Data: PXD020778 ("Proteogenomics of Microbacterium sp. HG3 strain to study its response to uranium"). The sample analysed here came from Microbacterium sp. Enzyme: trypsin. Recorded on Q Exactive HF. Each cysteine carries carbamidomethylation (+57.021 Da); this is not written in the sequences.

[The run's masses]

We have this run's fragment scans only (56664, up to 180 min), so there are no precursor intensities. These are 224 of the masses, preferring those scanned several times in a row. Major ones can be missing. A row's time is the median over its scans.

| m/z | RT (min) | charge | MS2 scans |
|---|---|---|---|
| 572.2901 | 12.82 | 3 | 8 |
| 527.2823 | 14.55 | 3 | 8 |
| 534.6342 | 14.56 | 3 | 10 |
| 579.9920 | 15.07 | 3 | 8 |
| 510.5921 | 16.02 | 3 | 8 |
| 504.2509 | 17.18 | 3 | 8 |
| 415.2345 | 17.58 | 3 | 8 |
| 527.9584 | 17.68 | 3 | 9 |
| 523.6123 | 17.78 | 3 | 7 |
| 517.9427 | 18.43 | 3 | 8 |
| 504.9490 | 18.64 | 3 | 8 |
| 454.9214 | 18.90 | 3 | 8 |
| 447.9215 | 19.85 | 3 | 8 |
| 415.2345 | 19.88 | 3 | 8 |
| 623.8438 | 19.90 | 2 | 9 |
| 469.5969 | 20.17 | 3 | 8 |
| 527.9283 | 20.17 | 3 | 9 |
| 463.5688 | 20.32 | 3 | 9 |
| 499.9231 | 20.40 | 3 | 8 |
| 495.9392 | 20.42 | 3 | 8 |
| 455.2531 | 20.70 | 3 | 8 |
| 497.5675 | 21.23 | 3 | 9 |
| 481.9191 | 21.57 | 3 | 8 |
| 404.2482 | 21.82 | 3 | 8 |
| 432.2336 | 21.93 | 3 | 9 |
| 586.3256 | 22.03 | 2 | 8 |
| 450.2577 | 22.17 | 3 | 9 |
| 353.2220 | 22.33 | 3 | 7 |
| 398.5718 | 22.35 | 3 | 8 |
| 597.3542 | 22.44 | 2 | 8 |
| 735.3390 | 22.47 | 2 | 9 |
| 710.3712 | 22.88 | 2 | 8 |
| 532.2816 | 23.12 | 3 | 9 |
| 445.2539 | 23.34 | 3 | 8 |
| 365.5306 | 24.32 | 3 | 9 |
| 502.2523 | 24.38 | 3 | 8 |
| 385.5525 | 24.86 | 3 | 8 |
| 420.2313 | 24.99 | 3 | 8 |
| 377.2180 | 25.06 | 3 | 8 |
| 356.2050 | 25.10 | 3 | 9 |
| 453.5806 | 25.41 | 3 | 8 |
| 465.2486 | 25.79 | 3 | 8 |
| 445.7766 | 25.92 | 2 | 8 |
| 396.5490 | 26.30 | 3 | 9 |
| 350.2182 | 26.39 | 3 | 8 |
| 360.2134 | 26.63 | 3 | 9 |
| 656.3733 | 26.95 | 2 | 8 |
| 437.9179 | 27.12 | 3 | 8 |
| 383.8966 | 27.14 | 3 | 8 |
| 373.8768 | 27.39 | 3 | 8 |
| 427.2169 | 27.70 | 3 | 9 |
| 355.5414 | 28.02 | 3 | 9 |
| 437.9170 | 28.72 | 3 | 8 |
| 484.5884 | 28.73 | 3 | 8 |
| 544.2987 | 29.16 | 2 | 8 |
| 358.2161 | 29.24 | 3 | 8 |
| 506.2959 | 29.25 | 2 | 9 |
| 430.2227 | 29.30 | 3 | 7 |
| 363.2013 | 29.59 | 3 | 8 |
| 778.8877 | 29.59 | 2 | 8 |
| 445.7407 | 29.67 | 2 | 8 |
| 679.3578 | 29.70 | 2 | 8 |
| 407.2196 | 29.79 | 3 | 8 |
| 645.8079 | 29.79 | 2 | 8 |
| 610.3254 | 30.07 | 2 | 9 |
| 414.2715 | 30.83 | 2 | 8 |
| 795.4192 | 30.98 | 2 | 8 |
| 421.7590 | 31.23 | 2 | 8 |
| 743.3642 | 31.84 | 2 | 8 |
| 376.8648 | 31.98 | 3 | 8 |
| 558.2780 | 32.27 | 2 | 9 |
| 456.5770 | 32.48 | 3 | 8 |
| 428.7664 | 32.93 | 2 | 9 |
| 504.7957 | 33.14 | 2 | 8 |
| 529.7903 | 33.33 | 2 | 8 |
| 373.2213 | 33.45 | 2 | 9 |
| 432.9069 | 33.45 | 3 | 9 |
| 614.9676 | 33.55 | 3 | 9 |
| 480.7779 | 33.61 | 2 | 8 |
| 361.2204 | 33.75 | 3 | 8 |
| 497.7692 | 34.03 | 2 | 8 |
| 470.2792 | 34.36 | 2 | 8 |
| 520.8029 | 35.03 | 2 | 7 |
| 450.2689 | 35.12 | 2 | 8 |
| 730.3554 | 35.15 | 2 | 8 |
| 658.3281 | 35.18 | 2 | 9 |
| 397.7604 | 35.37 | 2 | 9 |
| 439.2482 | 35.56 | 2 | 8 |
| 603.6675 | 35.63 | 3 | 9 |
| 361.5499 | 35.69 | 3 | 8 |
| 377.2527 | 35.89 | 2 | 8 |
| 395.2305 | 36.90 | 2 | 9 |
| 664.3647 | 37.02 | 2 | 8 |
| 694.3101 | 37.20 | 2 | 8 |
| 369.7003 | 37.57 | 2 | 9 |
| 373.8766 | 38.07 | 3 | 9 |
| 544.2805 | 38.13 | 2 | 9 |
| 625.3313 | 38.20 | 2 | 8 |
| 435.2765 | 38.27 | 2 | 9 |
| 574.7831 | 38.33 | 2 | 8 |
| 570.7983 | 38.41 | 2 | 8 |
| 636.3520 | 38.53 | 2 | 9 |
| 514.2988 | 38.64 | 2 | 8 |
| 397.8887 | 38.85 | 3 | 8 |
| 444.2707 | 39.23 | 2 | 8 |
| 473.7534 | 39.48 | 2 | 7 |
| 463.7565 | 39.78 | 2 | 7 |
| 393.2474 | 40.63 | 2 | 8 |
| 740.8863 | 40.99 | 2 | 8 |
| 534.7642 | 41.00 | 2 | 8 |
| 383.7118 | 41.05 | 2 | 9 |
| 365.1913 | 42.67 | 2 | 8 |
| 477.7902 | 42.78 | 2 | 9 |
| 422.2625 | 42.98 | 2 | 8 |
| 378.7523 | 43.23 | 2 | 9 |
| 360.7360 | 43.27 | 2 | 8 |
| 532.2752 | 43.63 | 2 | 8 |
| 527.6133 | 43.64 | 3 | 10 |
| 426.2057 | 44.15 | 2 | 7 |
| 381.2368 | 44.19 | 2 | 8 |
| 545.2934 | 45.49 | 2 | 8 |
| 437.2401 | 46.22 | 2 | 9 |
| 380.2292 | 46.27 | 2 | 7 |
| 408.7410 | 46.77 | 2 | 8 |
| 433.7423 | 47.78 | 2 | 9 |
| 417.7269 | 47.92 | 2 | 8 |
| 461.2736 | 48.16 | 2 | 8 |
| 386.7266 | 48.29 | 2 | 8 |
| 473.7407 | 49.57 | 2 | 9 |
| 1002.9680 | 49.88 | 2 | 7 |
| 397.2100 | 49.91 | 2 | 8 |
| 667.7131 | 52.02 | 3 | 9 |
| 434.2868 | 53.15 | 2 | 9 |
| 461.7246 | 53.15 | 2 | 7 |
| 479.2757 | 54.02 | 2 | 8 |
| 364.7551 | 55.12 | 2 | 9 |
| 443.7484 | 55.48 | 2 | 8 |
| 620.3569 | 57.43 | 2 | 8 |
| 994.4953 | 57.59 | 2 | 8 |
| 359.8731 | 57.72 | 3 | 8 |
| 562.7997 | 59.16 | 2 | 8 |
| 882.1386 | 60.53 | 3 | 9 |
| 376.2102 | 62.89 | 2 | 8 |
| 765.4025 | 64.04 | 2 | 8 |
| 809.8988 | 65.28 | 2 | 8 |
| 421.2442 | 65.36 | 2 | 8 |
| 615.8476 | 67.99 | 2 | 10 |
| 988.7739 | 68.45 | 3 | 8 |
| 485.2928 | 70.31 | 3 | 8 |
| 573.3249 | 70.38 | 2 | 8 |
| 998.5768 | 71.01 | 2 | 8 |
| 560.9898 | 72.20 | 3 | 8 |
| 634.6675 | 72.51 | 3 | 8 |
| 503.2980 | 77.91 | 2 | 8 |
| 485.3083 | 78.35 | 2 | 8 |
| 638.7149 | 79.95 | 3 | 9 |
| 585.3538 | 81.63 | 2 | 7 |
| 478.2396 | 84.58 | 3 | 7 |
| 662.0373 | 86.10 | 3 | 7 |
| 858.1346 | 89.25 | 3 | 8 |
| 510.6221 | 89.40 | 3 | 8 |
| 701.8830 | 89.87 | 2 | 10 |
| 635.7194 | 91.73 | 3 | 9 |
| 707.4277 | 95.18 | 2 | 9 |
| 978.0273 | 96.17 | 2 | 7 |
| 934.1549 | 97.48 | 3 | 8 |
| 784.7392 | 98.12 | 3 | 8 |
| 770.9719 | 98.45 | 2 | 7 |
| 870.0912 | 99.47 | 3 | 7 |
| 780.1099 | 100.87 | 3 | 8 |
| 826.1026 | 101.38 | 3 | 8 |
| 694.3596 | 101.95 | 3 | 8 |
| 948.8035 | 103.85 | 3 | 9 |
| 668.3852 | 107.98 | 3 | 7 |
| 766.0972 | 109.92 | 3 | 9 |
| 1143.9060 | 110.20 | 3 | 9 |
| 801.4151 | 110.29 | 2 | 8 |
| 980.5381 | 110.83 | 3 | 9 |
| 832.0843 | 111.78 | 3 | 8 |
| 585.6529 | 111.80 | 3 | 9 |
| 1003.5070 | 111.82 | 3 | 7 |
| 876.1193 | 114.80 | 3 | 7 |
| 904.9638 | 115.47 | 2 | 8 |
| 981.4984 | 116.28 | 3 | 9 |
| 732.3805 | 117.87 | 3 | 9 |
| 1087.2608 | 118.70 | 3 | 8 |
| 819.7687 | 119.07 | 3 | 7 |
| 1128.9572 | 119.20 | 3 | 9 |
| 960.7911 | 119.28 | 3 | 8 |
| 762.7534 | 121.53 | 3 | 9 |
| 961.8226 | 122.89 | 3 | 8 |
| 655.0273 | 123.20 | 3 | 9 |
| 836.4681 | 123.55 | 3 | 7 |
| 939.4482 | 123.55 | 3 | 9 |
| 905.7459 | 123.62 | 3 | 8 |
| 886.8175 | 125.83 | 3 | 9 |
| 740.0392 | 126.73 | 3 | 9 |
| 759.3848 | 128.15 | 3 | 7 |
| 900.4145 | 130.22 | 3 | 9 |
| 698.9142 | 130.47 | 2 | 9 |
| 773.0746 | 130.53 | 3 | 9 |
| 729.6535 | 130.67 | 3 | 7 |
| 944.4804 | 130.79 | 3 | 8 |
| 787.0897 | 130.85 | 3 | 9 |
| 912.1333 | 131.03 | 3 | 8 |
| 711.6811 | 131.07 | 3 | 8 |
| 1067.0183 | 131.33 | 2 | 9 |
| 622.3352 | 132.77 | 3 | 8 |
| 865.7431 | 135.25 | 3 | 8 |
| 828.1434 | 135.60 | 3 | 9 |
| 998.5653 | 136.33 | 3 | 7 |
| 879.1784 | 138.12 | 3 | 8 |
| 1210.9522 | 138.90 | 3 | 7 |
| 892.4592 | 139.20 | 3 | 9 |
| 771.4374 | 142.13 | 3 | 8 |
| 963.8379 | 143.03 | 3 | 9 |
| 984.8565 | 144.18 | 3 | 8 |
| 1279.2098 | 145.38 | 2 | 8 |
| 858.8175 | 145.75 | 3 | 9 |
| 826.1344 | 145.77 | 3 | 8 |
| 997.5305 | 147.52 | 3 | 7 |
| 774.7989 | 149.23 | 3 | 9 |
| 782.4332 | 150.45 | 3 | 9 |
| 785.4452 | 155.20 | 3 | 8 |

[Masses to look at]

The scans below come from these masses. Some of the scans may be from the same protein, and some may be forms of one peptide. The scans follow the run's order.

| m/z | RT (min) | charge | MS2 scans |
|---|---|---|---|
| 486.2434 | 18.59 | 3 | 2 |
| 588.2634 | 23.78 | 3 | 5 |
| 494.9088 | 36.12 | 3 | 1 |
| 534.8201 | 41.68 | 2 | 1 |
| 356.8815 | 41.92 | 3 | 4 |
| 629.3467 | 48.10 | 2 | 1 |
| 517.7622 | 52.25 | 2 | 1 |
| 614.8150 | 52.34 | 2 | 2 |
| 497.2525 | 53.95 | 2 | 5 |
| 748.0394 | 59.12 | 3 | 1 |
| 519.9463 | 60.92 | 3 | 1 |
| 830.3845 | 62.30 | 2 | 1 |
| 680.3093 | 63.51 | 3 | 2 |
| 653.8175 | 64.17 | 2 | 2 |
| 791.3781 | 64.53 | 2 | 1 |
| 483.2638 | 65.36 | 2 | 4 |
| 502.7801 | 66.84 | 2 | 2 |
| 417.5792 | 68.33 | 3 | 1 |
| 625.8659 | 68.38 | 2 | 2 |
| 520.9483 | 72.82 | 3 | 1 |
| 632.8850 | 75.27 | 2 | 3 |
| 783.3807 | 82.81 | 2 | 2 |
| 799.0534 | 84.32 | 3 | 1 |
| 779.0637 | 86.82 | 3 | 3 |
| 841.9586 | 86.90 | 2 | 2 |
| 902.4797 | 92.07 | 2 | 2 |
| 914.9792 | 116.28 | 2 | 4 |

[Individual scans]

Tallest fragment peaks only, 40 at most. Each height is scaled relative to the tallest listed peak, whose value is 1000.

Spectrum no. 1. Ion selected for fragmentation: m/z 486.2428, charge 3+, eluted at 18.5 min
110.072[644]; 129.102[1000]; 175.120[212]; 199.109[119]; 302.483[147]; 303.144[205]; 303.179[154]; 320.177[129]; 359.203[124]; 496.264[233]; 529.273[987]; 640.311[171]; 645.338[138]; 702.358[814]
Fragment matches: 175.120 [y1] | 303.179 [y2] | 529.273 [y4] | 320.177 [b2] | 645.338 [b5] | 702.358 [b6] | 640.311 [y5-H2O] | 303.144 [b2-NH3]
Proposed peptides:
#1 YRPLDGPEPEQR (prob. 0.99)

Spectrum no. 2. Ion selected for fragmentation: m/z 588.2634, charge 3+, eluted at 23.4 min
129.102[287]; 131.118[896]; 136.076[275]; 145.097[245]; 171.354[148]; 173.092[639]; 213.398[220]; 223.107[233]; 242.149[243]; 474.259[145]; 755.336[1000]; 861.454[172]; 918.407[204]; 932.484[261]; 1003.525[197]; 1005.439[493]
Fragment matches: 755.336 [y5] | 918.407 [y6] | 1005.439 [y7] | 242.149 [b2] | 136.076 [immonium Y]
Proposed peptides:
#1 LQSYEHSYPHCWR (prob. 0.90)

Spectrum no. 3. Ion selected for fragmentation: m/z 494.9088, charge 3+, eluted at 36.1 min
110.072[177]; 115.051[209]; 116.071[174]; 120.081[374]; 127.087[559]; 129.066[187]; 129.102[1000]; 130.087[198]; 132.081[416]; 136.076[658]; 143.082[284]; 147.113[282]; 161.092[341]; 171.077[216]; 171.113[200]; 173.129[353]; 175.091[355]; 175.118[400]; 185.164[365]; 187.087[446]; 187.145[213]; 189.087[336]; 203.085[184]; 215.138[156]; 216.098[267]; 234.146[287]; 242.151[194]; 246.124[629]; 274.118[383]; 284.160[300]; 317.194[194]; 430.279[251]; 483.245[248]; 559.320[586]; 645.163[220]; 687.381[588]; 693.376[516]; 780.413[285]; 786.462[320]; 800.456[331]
Fragment matches: 175.118 [y1] | 483.245 [y5] | 693.376 [y7] | 780.413 [y8] | 274.118 [b2] | 246.124 [a2] | 110.072 [immonium H]
Proposed peptides:
#1 SWQSDVSPLGHGGR (prob. 0.90)

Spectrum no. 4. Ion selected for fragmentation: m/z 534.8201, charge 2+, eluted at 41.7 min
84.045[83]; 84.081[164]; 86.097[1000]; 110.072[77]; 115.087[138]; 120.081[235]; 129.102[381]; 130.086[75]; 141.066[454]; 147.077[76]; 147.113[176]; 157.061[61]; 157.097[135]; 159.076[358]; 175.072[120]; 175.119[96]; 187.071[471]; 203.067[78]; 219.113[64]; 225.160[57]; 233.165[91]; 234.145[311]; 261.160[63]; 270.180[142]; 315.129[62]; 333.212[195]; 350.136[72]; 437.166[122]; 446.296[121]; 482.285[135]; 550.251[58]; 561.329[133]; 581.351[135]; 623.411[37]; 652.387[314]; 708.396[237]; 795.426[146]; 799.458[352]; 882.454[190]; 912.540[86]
Fragment matches: 175.119 [y1] | 482.285 [y4] | 581.351 [y5] | 652.387 [y6] | 799.458 [y7] | 912.540 [y8] | 157.097 [b2] | 270.180 [b3] | 129.102 [a2] | 219.113 [internal-FA] | 233.165 [internal-IF-CO] | 261.160 [internal-IF] | 86.097 [immonium L/I] | 110.072 [immonium H] | 120.081 [immonium F]
Proposed peptides:
#1 GVIFAVAHVR (prob. 0.99)
Probable second peptide in the scan: ADSSFDIVSK, charge 2, m/z 534.76; its peaks: 147.113 [y1] | 187.071 [b2] | 234.145 [y2] | 333.212 [y3] | 446.296 [y4] | 708.396 [y6] | 795.426 [y7] | 882.454 [y8]

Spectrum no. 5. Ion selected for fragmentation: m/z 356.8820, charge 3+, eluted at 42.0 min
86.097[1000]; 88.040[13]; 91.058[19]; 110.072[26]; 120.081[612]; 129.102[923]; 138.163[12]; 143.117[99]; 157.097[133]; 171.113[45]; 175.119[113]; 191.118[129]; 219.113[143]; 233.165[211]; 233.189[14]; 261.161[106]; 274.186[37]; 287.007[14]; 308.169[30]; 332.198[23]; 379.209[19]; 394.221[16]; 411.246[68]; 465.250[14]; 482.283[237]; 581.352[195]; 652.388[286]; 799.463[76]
Same neutral mass as scan 4, in a different charge state and at about the same time. Recurring here: that scan's b2, y1, y4, y5, y6 and y7.
Fragment matches: 175.119 [y1] | 274.186 [y2] | 411.246 [y3] | 482.283 [y4] | 581.352 [y5] | 652.388 [y6] | 799.463 [y7] | 157.097 [b2] | 394.221 [y3-NH3] | 129.102 [a2] | 143.117 [internal-AV-CO] | 171.113 [internal-AV] | 191.118 [internal-FA-CO] | 219.113 [internal-FA] | 233.165 [internal-IF-CO] | 261.161 [internal-IF] | 308.169 [internal-VAH] | 332.198 [internal-IFA] | 379.209 [internal-AVAH] | 86.097 [immonium L/I] | 110.072 [immonium H] | 120.081 [immonium F]
Proposed peptides:
#1 GVIFAVAHVR (prob. 0.99)

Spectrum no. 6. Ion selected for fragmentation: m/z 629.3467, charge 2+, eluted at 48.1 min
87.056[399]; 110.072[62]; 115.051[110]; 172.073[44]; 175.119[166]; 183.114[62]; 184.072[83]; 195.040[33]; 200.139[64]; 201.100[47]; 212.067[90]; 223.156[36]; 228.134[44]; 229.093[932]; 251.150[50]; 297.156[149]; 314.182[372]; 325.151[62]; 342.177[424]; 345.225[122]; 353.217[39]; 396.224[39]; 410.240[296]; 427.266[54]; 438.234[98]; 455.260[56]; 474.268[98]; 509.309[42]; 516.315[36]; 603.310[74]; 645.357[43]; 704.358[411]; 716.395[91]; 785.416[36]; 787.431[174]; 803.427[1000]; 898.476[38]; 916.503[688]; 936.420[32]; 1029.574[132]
Fragment matches: 175.119 [y1] | 345.225 [y3] | 474.268 [y4] | 603.310 [y5] | 704.358 [y6] | 803.427 [y7] | 916.503 [y8] | 115.051 [b2] | 229.093 [b3] | 342.177 [b4] | 455.260 [b5] | 785.416 [y7-H2O] | 212.067 [b3-NH3] | 325.151 [b4-NH3] | 438.234 [b5-NH3] | 87.056 [a2] | 201.100 [a3] | 314.182 [a4] | 427.266 [a5] | 172.073 [internal-GN] | 200.139 [internal-NL-CO] | 228.134 [internal-NL]
Proposed peptides:
#1 GGNLIVTEEGIR (prob. 0.99)
Probable second peptide in the scan: NNLEAAEEIVR, charge 2, m/z 629.32; its peaks: 516.315 [y4] | 645.357 [y5] | 716.395 [y6] | 787.431 [y7]

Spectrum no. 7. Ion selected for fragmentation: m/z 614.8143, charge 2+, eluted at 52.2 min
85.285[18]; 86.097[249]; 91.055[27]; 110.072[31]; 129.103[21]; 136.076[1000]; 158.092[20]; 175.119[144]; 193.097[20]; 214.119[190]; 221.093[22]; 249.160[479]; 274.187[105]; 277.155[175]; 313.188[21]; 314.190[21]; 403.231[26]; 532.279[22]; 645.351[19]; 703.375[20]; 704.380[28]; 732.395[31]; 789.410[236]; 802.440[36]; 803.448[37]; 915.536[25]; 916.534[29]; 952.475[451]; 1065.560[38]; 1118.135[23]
Fragment matches: 175.119 [y1] | 274.187 [y2] | 403.231 [y3] | 532.279 [y4] | 645.351 [y5] | 732.395 [y6] | 789.410 [y7] | 952.475 [y8] | 1065.560 [y9] | 277.155 [b2] | 158.092 [y1-NH3] | 249.160 [a2] | 193.097 [internal-YG-CO] | 221.093 [internal-YG] | 86.097 [immonium L/I] | 136.076 [immonium Y]
Proposed peptides:
#1 YLYGSIEEVR (prob. 0.99)

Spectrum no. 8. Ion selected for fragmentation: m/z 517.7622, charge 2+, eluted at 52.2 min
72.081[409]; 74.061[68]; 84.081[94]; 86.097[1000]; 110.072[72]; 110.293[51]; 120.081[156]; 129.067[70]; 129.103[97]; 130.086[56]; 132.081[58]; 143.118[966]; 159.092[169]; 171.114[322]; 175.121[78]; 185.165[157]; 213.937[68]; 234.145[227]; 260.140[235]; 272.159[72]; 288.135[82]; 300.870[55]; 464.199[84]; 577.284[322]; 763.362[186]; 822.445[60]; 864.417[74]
Fragment matches: 234.145 [y2] | 464.199 [y4] | 577.284 [y5] | 763.362 [y6] | 864.417 [y7] | 171.114 [b2] | 272.159 [b3] | 129.103 [y1-H2O] | 130.086 [y1-NH3] | 143.118 [a2] | 260.140 [internal-TW-CO] | 288.135 [internal-TW] | 74.061 [immonium T] | 84.081 [immonium K-NH3] | 86.097 [immonium L/I] | 159.092 [immonium W]
Proposed peptides:
#1 GITWIDDSK (prob. 0.99)

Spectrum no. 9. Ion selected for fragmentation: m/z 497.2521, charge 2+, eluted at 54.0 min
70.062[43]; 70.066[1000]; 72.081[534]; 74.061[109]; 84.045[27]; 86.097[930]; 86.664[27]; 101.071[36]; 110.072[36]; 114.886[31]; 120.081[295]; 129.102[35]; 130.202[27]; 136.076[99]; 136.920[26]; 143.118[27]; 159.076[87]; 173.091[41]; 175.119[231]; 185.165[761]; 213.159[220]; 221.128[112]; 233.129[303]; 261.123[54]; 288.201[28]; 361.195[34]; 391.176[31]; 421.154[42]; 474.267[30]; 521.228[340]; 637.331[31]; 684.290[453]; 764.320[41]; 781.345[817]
Fragment matches: 175.119 [y1] | 361.195 [y2] | 521.228 [y3] | 684.290 [y4] | 781.345 [y5] | 391.176 [y5 2+] | 213.159 [b2] | 764.320 [y5-NH3] | 185.165 [a2] | 233.129 [internal-PY-CO] | 261.123 [internal-PY] | 421.154 [internal-PYC] | 70.066 [immonium P] | 72.081 [immonium V] | 86.097 [immonium L/I] | 136.076 [immonium Y]
Proposed peptides:
#1 VLPYCWR (prob. 0.99)

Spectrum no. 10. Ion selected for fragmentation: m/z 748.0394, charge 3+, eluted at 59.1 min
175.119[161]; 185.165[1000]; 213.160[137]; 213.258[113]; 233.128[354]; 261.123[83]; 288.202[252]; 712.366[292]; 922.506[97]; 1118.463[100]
Fragment matches: 175.119 [y1] | 288.202 [y2] | 712.366 [y6] | 922.506 [y8] | 213.160 [b2] | 185.165 [a2] | 233.128 [internal-PY-CO] | 261.123 [internal-PY]
Proposed peptides:
#1 VLPYCWRDETPLSAHELR (prob. 0.90)

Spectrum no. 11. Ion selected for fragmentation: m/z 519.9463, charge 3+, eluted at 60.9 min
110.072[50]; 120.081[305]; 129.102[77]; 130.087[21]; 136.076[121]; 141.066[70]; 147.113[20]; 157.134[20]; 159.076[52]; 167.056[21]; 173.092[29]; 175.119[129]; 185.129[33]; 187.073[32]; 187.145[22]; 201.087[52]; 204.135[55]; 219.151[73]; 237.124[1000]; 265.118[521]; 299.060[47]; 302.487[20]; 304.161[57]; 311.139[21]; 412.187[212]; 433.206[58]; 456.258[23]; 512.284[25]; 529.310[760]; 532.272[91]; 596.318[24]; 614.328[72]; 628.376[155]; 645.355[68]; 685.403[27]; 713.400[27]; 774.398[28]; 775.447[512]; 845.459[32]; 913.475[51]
Fragment matches: 175.119 [y1] | 304.161 [y2] | 433.206 [y3] | 532.272 [y4] | 645.355 [y5] | 774.398 [y6] | 456.258 [b4] | 614.328 [b6] | 713.400 [b7] | 913.475 [b9] | 596.318 [b6-H2O] | 685.403 [a7]
Proposed peptides:
#1 ARIDASVAELVEER (prob. 0.90)
Probable second peptide in the scan: TYFVPSLGR, charge 2, m/z 520.28; its peaks: 265.118 [b2] | 412.187 [b3] | 529.310 [y5] | 628.376 [y6] | 775.447 [y7]

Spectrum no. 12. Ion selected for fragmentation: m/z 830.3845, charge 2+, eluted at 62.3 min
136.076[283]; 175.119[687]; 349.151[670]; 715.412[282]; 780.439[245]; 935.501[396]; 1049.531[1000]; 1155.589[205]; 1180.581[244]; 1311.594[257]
Fragment matches: 175.119 [y1] | 715.412 [y7] | 935.501 [y9] | 1049.531 [y10] | 1180.581 [y11] | 1311.594 [y12] | 349.151 [b3] | 136.076 [immonium Y]
Proposed peptides:
#1 YGQMMNGYAVEAGLR (prob. 0.90)

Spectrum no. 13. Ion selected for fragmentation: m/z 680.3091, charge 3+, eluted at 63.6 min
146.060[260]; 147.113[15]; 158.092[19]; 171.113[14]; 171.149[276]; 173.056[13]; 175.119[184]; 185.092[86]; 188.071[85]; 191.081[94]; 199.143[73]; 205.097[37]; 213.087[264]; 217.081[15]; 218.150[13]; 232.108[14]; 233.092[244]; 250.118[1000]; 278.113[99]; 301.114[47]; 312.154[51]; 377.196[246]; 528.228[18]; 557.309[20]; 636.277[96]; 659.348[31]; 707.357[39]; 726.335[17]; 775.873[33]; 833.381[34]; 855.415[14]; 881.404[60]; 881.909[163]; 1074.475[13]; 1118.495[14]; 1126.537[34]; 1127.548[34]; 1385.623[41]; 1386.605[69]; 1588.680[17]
Fragment matches: 175.119 [y1] | 377.196 [y3] | 636.277 [y6] | 881.404 [y16 2+] | 278.113 [b2] | 158.092 [y1-NH3] | 1118.495 [y10-NH3] | 1385.623 [b12-H2O] | 1386.605 [b12-NH3] | 250.118 [a2] | 173.056 [internal-DG] | 185.092 [internal-PD-CO] | 213.087 [internal-PD] | 217.081 [internal-SE] | 312.154 [internal-PDV] | 528.228 [internal-PDVSE]
Proposed peptides:
#1 NYPDVSEVLDRDGSDAMR (prob. 0.60)
#2 other (prob. 0.40)

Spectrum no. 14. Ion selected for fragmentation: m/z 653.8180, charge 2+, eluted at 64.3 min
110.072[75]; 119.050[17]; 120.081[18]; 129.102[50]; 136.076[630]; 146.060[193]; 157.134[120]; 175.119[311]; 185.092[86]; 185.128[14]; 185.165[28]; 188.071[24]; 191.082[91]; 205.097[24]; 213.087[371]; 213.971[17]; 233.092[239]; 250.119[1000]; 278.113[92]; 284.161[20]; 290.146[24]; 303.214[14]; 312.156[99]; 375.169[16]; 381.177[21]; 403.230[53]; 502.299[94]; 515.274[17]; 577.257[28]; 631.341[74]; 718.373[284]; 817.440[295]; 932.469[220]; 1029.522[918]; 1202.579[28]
Fragment matches: 175.119 [y1] | 290.146 [y2] | 403.230 [y3] | 502.299 [y4] | 631.341 [y5] | 718.373 [y6] | 817.440 [y7] | 932.469 [y8] | 1029.522 [y9] | 278.113 [b2] | 375.169 [b3] | 250.119 [a2] | 185.092 [internal-PD-CO] | 213.087 [internal-PD] | 312.156 [internal-PDV] | 136.076 [immonium Y]
Proposed peptides:
#1 NYPDVSEVLDR (prob. 0.99)

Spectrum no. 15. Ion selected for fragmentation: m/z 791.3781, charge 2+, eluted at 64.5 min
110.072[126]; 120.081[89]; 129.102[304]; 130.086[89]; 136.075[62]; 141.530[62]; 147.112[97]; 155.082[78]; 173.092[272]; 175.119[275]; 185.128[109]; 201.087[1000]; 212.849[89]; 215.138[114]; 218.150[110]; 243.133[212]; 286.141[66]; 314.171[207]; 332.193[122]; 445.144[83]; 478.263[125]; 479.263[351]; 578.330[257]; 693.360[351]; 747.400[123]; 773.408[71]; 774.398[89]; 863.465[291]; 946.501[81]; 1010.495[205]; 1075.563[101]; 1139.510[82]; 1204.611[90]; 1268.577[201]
Fragment matches: 147.112 [y1] | 218.150 [y2] | 332.193 [y3] | 479.263 [y4] | 578.330 [y5] | 693.360 [y6] | 863.465 [y8] | 1010.495 [y9] | 1268.577 [y11] | 201.087 [b2] | 314.171 [b3] | 129.102 [y1-H2O] | 130.086 [y1-NH3] | 946.501 [y9-CH4SO] | 173.092 [a2] | 215.138 [internal-EI-CO] | 243.133 [internal-EI] | 286.141 [internal-GID] | 120.081 [immonium F]
Proposed peptides:
#1 AEIEEM(+15.99)GIDVFNAK (prob. 0.99)

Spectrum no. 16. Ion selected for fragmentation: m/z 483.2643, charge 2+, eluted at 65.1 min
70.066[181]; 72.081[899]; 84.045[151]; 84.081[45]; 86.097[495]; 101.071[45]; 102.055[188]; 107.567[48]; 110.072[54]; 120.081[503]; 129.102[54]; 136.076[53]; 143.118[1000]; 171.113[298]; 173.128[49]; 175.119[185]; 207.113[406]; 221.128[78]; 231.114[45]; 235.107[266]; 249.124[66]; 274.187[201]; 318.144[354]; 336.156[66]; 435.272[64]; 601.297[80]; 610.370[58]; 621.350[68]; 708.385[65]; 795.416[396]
Fragment matches: 175.119 [y1] | 435.272 [y3] | 621.350 [y4] | 708.385 [y5] | 795.416 [y6] | 171.113 [b2] | 143.118 [a2] | 72.081 [immonium V] | 86.097 [immonium L/I] | 120.081 [immonium F]
Proposed peptides:
#1 AVSSWFIR (prob. 0.99)

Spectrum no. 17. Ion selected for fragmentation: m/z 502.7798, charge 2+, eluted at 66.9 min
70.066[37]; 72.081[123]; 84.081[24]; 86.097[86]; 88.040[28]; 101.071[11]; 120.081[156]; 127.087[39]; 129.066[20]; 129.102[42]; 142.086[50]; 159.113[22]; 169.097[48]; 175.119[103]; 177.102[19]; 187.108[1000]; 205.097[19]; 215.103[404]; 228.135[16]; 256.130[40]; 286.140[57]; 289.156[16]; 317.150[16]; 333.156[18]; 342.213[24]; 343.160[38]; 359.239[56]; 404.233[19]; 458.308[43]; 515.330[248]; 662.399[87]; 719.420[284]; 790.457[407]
Fragment matches: 175.119 [y1] | 359.239 [y3] | 458.308 [y4] | 515.330 [y5] | 662.399 [y6] | 719.420 [y7] | 790.457 [y8] | 215.103 [b2] | 286.140 [b3] | 343.160 [b4] | 342.213 [y3-NH3] | 88.040 [a1] | 187.108 [a2] | 101.071 [internal-AG-CO] | 129.066 [internal-AG] | 177.102 [internal-GF-CO] | 205.097 [internal-GF] | 228.135 [internal-VAG] | 333.156 [internal-AGFG] | 72.081 [immonium V] | 86.097 [immonium L/I] | 120.081 [immonium F]
Proposed peptides:
#1 DVAGFGVALR (prob. 0.99)

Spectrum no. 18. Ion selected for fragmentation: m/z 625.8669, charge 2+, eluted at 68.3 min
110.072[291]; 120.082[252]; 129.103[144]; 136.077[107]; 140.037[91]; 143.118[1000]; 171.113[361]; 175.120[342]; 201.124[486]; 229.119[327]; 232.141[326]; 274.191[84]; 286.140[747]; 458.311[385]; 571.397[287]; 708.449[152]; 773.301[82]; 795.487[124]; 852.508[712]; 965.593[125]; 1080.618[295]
Fragment matches: 175.120 [y1] | 232.141 [y2] | 458.311 [y4] | 571.397 [y5] | 708.449 [y6] | 795.487 [y7] | 852.508 [y8] | 965.593 [y9] | 1080.618 [y10] | 171.113 [b2] | 286.140 [b3] | 143.118 [a2] | 201.124 [internal-ID-CO] | 229.119 [internal-ID] | 110.072 [immonium H]
Proposed peptides:
#1 GIDLGSHLLLGR (prob. 0.99)

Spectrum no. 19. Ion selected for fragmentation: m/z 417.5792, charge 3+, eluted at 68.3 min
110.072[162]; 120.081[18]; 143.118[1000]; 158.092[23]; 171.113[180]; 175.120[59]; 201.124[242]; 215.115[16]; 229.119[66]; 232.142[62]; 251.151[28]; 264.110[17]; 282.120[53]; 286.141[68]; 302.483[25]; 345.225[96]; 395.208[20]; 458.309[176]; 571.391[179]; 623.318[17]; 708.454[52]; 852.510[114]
The same neutral mass as scan 18, in a different charge state and at about the same time. Shared peaks include scan 18's b2, b3, y1, y2, y4, y5, y6 and y8.
Fragment matches: 175.120 [y1] | 232.142 [y2] | 345.225 [y3] | 458.309 [y4] | 571.391 [y5] | 708.454 [y6] | 852.510 [y8] | 171.113 [b2] | 286.141 [b3] | 158.092 [y1-NH3] | 215.115 [y2-NH3] | 143.118 [a2] | 201.124 [internal-ID-CO] | 229.119 [internal-ID] | 251.151 [internal-HL] | 264.110 [internal-GSH-H2O] | 282.120 [internal-GSH] | 395.208 [internal-LGSH] | 110.072 [immonium H]
Proposed peptides:
#1 GIDLGSHLLLGR (prob. 0.99)

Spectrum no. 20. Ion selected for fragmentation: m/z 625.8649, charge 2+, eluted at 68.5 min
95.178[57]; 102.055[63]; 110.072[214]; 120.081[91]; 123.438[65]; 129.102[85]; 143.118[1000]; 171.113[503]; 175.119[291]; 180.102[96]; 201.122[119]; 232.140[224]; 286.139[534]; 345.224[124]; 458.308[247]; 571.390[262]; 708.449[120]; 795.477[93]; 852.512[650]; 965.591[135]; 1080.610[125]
The same neutral mass as scan 19, in a different charge state and at about the same time. Recurring here: that scan's b3, y1, y2, y3, y4, y5, y6 and y8.
Fragment matches: 175.119 [y1] | 232.140 [y2] | 345.224 [y3] | 458.308 [y4] | 571.390 [y5] | 708.449 [y6] | 795.477 [y7] | 852.512 [y8] | 965.591 [y9] | 1080.610 [y10] | 171.113 [b2] | 286.139 [b3] | 143.118 [a2] | 110.072 [immonium H]
Proposed peptides:
#1 GIDLGSHLLLGR (prob. 0.99)

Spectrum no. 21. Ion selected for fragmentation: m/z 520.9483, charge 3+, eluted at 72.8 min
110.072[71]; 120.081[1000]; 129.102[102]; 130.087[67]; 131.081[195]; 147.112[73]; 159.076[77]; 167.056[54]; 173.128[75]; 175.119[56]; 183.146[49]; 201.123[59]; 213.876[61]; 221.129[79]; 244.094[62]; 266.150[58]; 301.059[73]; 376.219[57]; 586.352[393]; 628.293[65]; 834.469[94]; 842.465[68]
Fragment matches: 147.112 [y1] | 376.219 [y4] | 586.352 [y6] | 834.469 [y8] | 244.094 [b2] | 628.293 [b6] | 129.102 [y1-H2O] | 130.087 [y1-NH3] | 201.123 [y2-NH3] | 131.081 [internal-TG-CO] | 159.076 [internal-TG] | 120.081 [immonium F]
Proposed peptides:
#1 QDPSVTVTFPLTGAK (prob. 0.90)

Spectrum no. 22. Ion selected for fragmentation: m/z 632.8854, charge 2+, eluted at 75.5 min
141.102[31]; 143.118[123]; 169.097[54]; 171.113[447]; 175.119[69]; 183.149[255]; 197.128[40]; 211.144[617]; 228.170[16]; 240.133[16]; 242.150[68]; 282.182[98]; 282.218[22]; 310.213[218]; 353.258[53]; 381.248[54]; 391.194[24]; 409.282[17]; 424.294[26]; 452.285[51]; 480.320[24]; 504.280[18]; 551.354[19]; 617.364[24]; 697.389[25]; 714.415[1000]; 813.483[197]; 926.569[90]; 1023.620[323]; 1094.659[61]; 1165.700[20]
Fragment matches: 175.119 [y1] | 391.194 [y3] | 504.280 [y4] | 617.364 [y5] | 714.415 [y6] | 813.483 [y7] | 926.569 [y8] | 1023.620 [y9] | 1094.659 [y10] | 1165.700 [y11] | 171.113 [b2] | 242.150 [b3] | 452.285 [b5] | 551.354 [b6] | 697.389 [y6-NH3] | 143.118 [a2] | 424.294 [a5] | 141.102 [internal-AP-CO] | 169.097 [internal-AP] | 183.149 [internal-PL-CO] | 197.128 [internal-VP] | 211.144 [internal-PL] | 240.133 [internal-AAP] | 282.182 [internal-APL] | 310.213 [internal-PLV] | 381.248 [internal-APLV]
Proposed peptides:
#1 VAAPLVPLISER (prob. 0.99)

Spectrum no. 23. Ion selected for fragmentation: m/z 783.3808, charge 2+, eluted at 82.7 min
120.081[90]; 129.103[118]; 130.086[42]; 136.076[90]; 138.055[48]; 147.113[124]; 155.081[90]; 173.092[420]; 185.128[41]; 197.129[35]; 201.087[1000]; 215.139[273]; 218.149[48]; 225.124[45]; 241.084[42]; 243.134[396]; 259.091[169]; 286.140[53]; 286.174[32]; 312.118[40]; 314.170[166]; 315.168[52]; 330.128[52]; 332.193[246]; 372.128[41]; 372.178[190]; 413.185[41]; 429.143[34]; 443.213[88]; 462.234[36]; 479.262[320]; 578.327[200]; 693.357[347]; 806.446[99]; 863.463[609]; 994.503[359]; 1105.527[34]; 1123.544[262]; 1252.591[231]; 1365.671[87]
Relative to scan 15, the neutral mass is about 15.99 Da lighter. Recurring here: that scan's b3, y1, y2, y3, y4, y5, y6 and y8. Moved by the same mass: that scan's y9 to 994.503, y11 to 1252.591.
Fragment matches: 147.113 [y1] | 218.149 [y2] | 332.193 [y3] | 479.262 [y4] | 578.327 [y5] | 693.357 [y6] | 806.446 [y7] | 863.463 [y8] | 994.503 [y9] | 1123.544 [y10] | 1252.591 [y11] | 1365.671 [y12] | 201.087 [b2] | 314.170 [b3] | 443.213 [b4] | 129.103 [y1-H2O] | 130.086 [y1-NH3] | 315.168 [y3-NH3] | 462.234 [y4-NH3] | 1105.527 [y10-H2O] | 173.092 [a2] | 286.174 [a3] | 215.139 [internal-EI-CO] | 225.124 [internal-EI-H2O] | 241.084 [internal-EE-H2O] | 243.134 [internal-EI] | 259.091 [internal-EE] | 286.140 [internal-GID] | 372.178 [internal-EIE] | 120.081 [immonium F]
Proposed peptides:
#1 AEIEEMGIDVFNAK (prob. 0.99)

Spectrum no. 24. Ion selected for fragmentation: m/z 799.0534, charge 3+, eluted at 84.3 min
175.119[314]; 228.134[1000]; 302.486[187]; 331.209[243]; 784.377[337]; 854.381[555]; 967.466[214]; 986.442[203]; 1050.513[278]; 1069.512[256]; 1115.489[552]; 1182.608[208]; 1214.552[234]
Fragment matches: 175.119 [y1] | 331.209 [y3] | 784.377 [y7] | 986.442 [y9] | 1115.489 [y10] | 1214.552 [y11] | 854.381 [b7] | 967.466 [b8] | 1050.513 [b9-H2O]
Proposed peptides:
#1 RFDANSYITLVEAMNSHDVGR (prob. 0.75)
#2 RFDANSYLTLVEAMNSHDVGR (prob. 0.15)

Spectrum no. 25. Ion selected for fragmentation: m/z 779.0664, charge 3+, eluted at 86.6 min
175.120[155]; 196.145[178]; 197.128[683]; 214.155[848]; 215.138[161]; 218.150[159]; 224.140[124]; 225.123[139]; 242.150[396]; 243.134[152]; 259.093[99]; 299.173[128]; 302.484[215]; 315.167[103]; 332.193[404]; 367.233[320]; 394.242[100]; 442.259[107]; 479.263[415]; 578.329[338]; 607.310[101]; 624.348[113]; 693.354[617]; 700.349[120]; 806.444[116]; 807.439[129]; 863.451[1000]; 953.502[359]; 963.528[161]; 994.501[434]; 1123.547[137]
Relative to scan 23, the neutral mass is about 769.43 Da heavier. Recurring here: scan 23's y3, y4, y5, y6, y7, y8, y9 and y10.
Fragment matches: 218.150 [y2] | 332.193 [y3] | 479.263 [y4] | 578.329 [y5] | 693.354 [y6] | 806.444 [y7] | 863.451 [y8] | 994.501 [y9] | 1123.547 [y10] | 242.150 [b2] | 299.173 [b3] | 315.167 [y3-NH3] | 224.140 [b2-H2O] | 225.123 [b2-NH3] | 394.242 [b4-H2O] | 953.502 [b9-NH3] | 214.155 [a2] | 197.128 [internal-IT-H2O] | 215.138 [internal-IT] | 243.134 [internal-EI] | 259.093 [internal-EE]
Proposed peptides:
#1 QLGITEKAEIEEMGIDVFNAK (prob. 0.99)

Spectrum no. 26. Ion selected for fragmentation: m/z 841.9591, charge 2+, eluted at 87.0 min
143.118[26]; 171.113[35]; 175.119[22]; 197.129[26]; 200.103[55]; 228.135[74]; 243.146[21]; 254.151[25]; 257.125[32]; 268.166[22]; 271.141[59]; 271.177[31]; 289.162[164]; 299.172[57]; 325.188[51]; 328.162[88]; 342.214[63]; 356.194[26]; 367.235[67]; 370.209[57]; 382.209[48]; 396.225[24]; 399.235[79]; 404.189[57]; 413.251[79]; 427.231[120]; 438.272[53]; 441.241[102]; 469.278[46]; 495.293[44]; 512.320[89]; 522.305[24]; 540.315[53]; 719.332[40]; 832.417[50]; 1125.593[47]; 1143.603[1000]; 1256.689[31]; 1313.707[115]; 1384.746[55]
Fragment matches: 175.119 [y1] | 289.162 [y3] | 404.189 [y4] | 719.332 [y7] | 832.417 [y8] | 1143.603 [y11] | 1256.689 [y12] | 1313.707 [y13] | 1384.746 [y14] | 171.113 [b2] | 228.135 [b3] | 299.172 [b4] | 370.209 [b5] | 427.231 [b6] | 540.315 [b7] | 1125.593 [y11-H2O] | 522.305 [b7-H2O] | 143.118 [a2] | 271.177 [a4] | 342.214 [a5] | 399.235 [a6] | 512.320 [a7] | 200.103 [internal-AGA] | 257.125 [internal-GAAG] | 268.166 [internal-GIP] | 271.141 [internal-AGAA]
Proposed peptides:
#1 VAGAAGIPTILSLDDGGR (prob. 0.99)

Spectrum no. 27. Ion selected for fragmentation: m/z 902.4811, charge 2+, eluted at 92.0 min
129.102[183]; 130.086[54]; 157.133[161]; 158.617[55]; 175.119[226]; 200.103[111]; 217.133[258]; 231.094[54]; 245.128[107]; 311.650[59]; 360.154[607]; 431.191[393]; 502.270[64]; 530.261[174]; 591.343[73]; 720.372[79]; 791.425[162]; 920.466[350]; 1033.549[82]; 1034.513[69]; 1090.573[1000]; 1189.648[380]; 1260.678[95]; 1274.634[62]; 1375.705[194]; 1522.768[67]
Fragment matches: 175.119 [y1] | 591.343 [y5] | 791.425 [y7] | 920.466 [y8] | 1033.549 [y9] | 1090.573 [y10] | 1189.648 [y11] | 1260.678 [y12] | 1375.705 [y13] | 1522.768 [y14] | 157.133 [a2] | 217.133 [internal-PF-CO] | 245.128 [internal-PF] | 360.154 [internal-PFD] | 431.191 [internal-PFDA] | 530.261 [internal-PFDAV]
Proposed peptides:
#1 ALPFDAVGIEAETTTLR (prob. 0.99)

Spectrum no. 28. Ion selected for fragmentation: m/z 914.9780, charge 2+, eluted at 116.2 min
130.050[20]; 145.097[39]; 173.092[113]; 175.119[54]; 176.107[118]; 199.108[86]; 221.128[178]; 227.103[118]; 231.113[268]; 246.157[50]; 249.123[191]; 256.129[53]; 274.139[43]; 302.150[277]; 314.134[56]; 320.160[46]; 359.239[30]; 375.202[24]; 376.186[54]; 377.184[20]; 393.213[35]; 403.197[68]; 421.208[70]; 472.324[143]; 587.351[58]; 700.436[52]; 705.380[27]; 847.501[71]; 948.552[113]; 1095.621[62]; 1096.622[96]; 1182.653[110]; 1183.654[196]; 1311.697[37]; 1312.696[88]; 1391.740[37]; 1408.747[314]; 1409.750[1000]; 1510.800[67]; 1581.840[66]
Fragment matches: 175.119 [y1] | 246.157 [y2] | 359.239 [y3] | 472.324 [y4] | 587.351 [y5] | 700.436 [y6] | 847.501 [y7] | 948.552 [y8] | 1095.621 [y9] | 1182.653 [y10] | 1311.697 [y11] | 1408.747 [y12] | 249.123 [b2] | 320.160 [b3] | 421.208 [b4] | 231.113 [b2-H2O] | 302.150 [b3-H2O] | 403.197 [b4-H2O] | 221.128 [a2] | 393.213 [a4] | 145.097 [internal-TA-CO] | 173.092 [internal-TA] | 199.108 [internal-TP] | 227.103 [internal-PE] | 256.129 [internal-TAT-H2O] | 274.139 [internal-TAT] | 314.134 [internal-PES] | 376.186 [internal-FID]
Proposed peptides:
#1 FTATPESFTFIDLIAR (prob. 0.99)

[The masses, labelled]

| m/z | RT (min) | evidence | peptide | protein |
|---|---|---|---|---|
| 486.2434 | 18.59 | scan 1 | YRPLDGPEPEQR | - |
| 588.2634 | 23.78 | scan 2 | LQSYEHSYPHCWR | ileS |
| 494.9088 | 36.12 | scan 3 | SWQSDVSPLGHGGR | metXA |
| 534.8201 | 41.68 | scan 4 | GVIFAVAHVR | S9 family peptidase (A0AAJ5SJN0) |
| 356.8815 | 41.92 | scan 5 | GVIFAVAHVR | S9 family peptidase (A0AAJ5SJN0) |
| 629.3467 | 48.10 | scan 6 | GGNLIVTEEGIR | a variant or close relative of ileS |
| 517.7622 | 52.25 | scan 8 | GITWIDDSK | murD |
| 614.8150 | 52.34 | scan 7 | YLYGSIEEVR | - |
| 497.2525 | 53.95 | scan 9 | VLPYCWR | ileS |
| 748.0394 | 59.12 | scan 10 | VLPYCWRDETPLSAHELR | ileS |
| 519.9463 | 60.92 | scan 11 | ARIDASVAELVEER | - |
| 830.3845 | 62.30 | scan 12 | YGQMMNGYAVEAGLR | SDR family oxidoreductase (A0AAD3X0M5) |
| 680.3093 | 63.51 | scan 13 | NYPDVSEVLDRDGSDAMR (uncertain) | ileS, if the peptide is right |
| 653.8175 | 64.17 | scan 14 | NYPDVSEVLDR | ileS |
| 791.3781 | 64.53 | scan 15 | AEIEEM(+15.99)GIDVFNAK | ileS |
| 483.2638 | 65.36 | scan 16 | AVSSWFIR | ileS |
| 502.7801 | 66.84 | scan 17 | DVAGFGVALR | - |
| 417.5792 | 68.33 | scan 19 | GIDLGSHLLLGR | rnc |
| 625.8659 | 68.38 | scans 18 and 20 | GIDLGSHLLLGR | rnc |
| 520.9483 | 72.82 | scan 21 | QDPSVTVTFPLTGAK | ileS |
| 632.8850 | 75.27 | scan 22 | VAAPLVPLISER | a variant or close relative of ileS |
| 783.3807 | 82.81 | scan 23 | AEIEEMGIDVFNAK | ileS |
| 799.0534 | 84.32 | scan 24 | RFDANSYITLVEAMNSHDVGR (I or L uncertain) | metXA |
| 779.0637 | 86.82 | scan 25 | QLGITEKAEIEEMGIDVFNAK | ileS |
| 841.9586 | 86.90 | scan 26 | VAGAAGIPTILSLDDGGR | ileS |
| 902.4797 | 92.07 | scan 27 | ALPFDAVGIEAETTTLR | - |
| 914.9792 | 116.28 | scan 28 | FTATPESFTFIDLIAR | - |

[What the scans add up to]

- Scans 2, 6, 9, 10, 14, 15, 16, 21, 22, 23, 25 and 26: 11 peptides of Isoleucine--tRNA ligase (ileS, A0ACD4BAE7, Microbacterium maritypicum) or of its close relatives. Scan 13 may belong here too.
- Scans 3 and 24: 2 peptides of Homoserine O-acetyltransferase (metXA, A0AAD3X5Y3, Microbacterium maritypicum). These scans cover residues 275-288 and 305-325 of its 401 residues.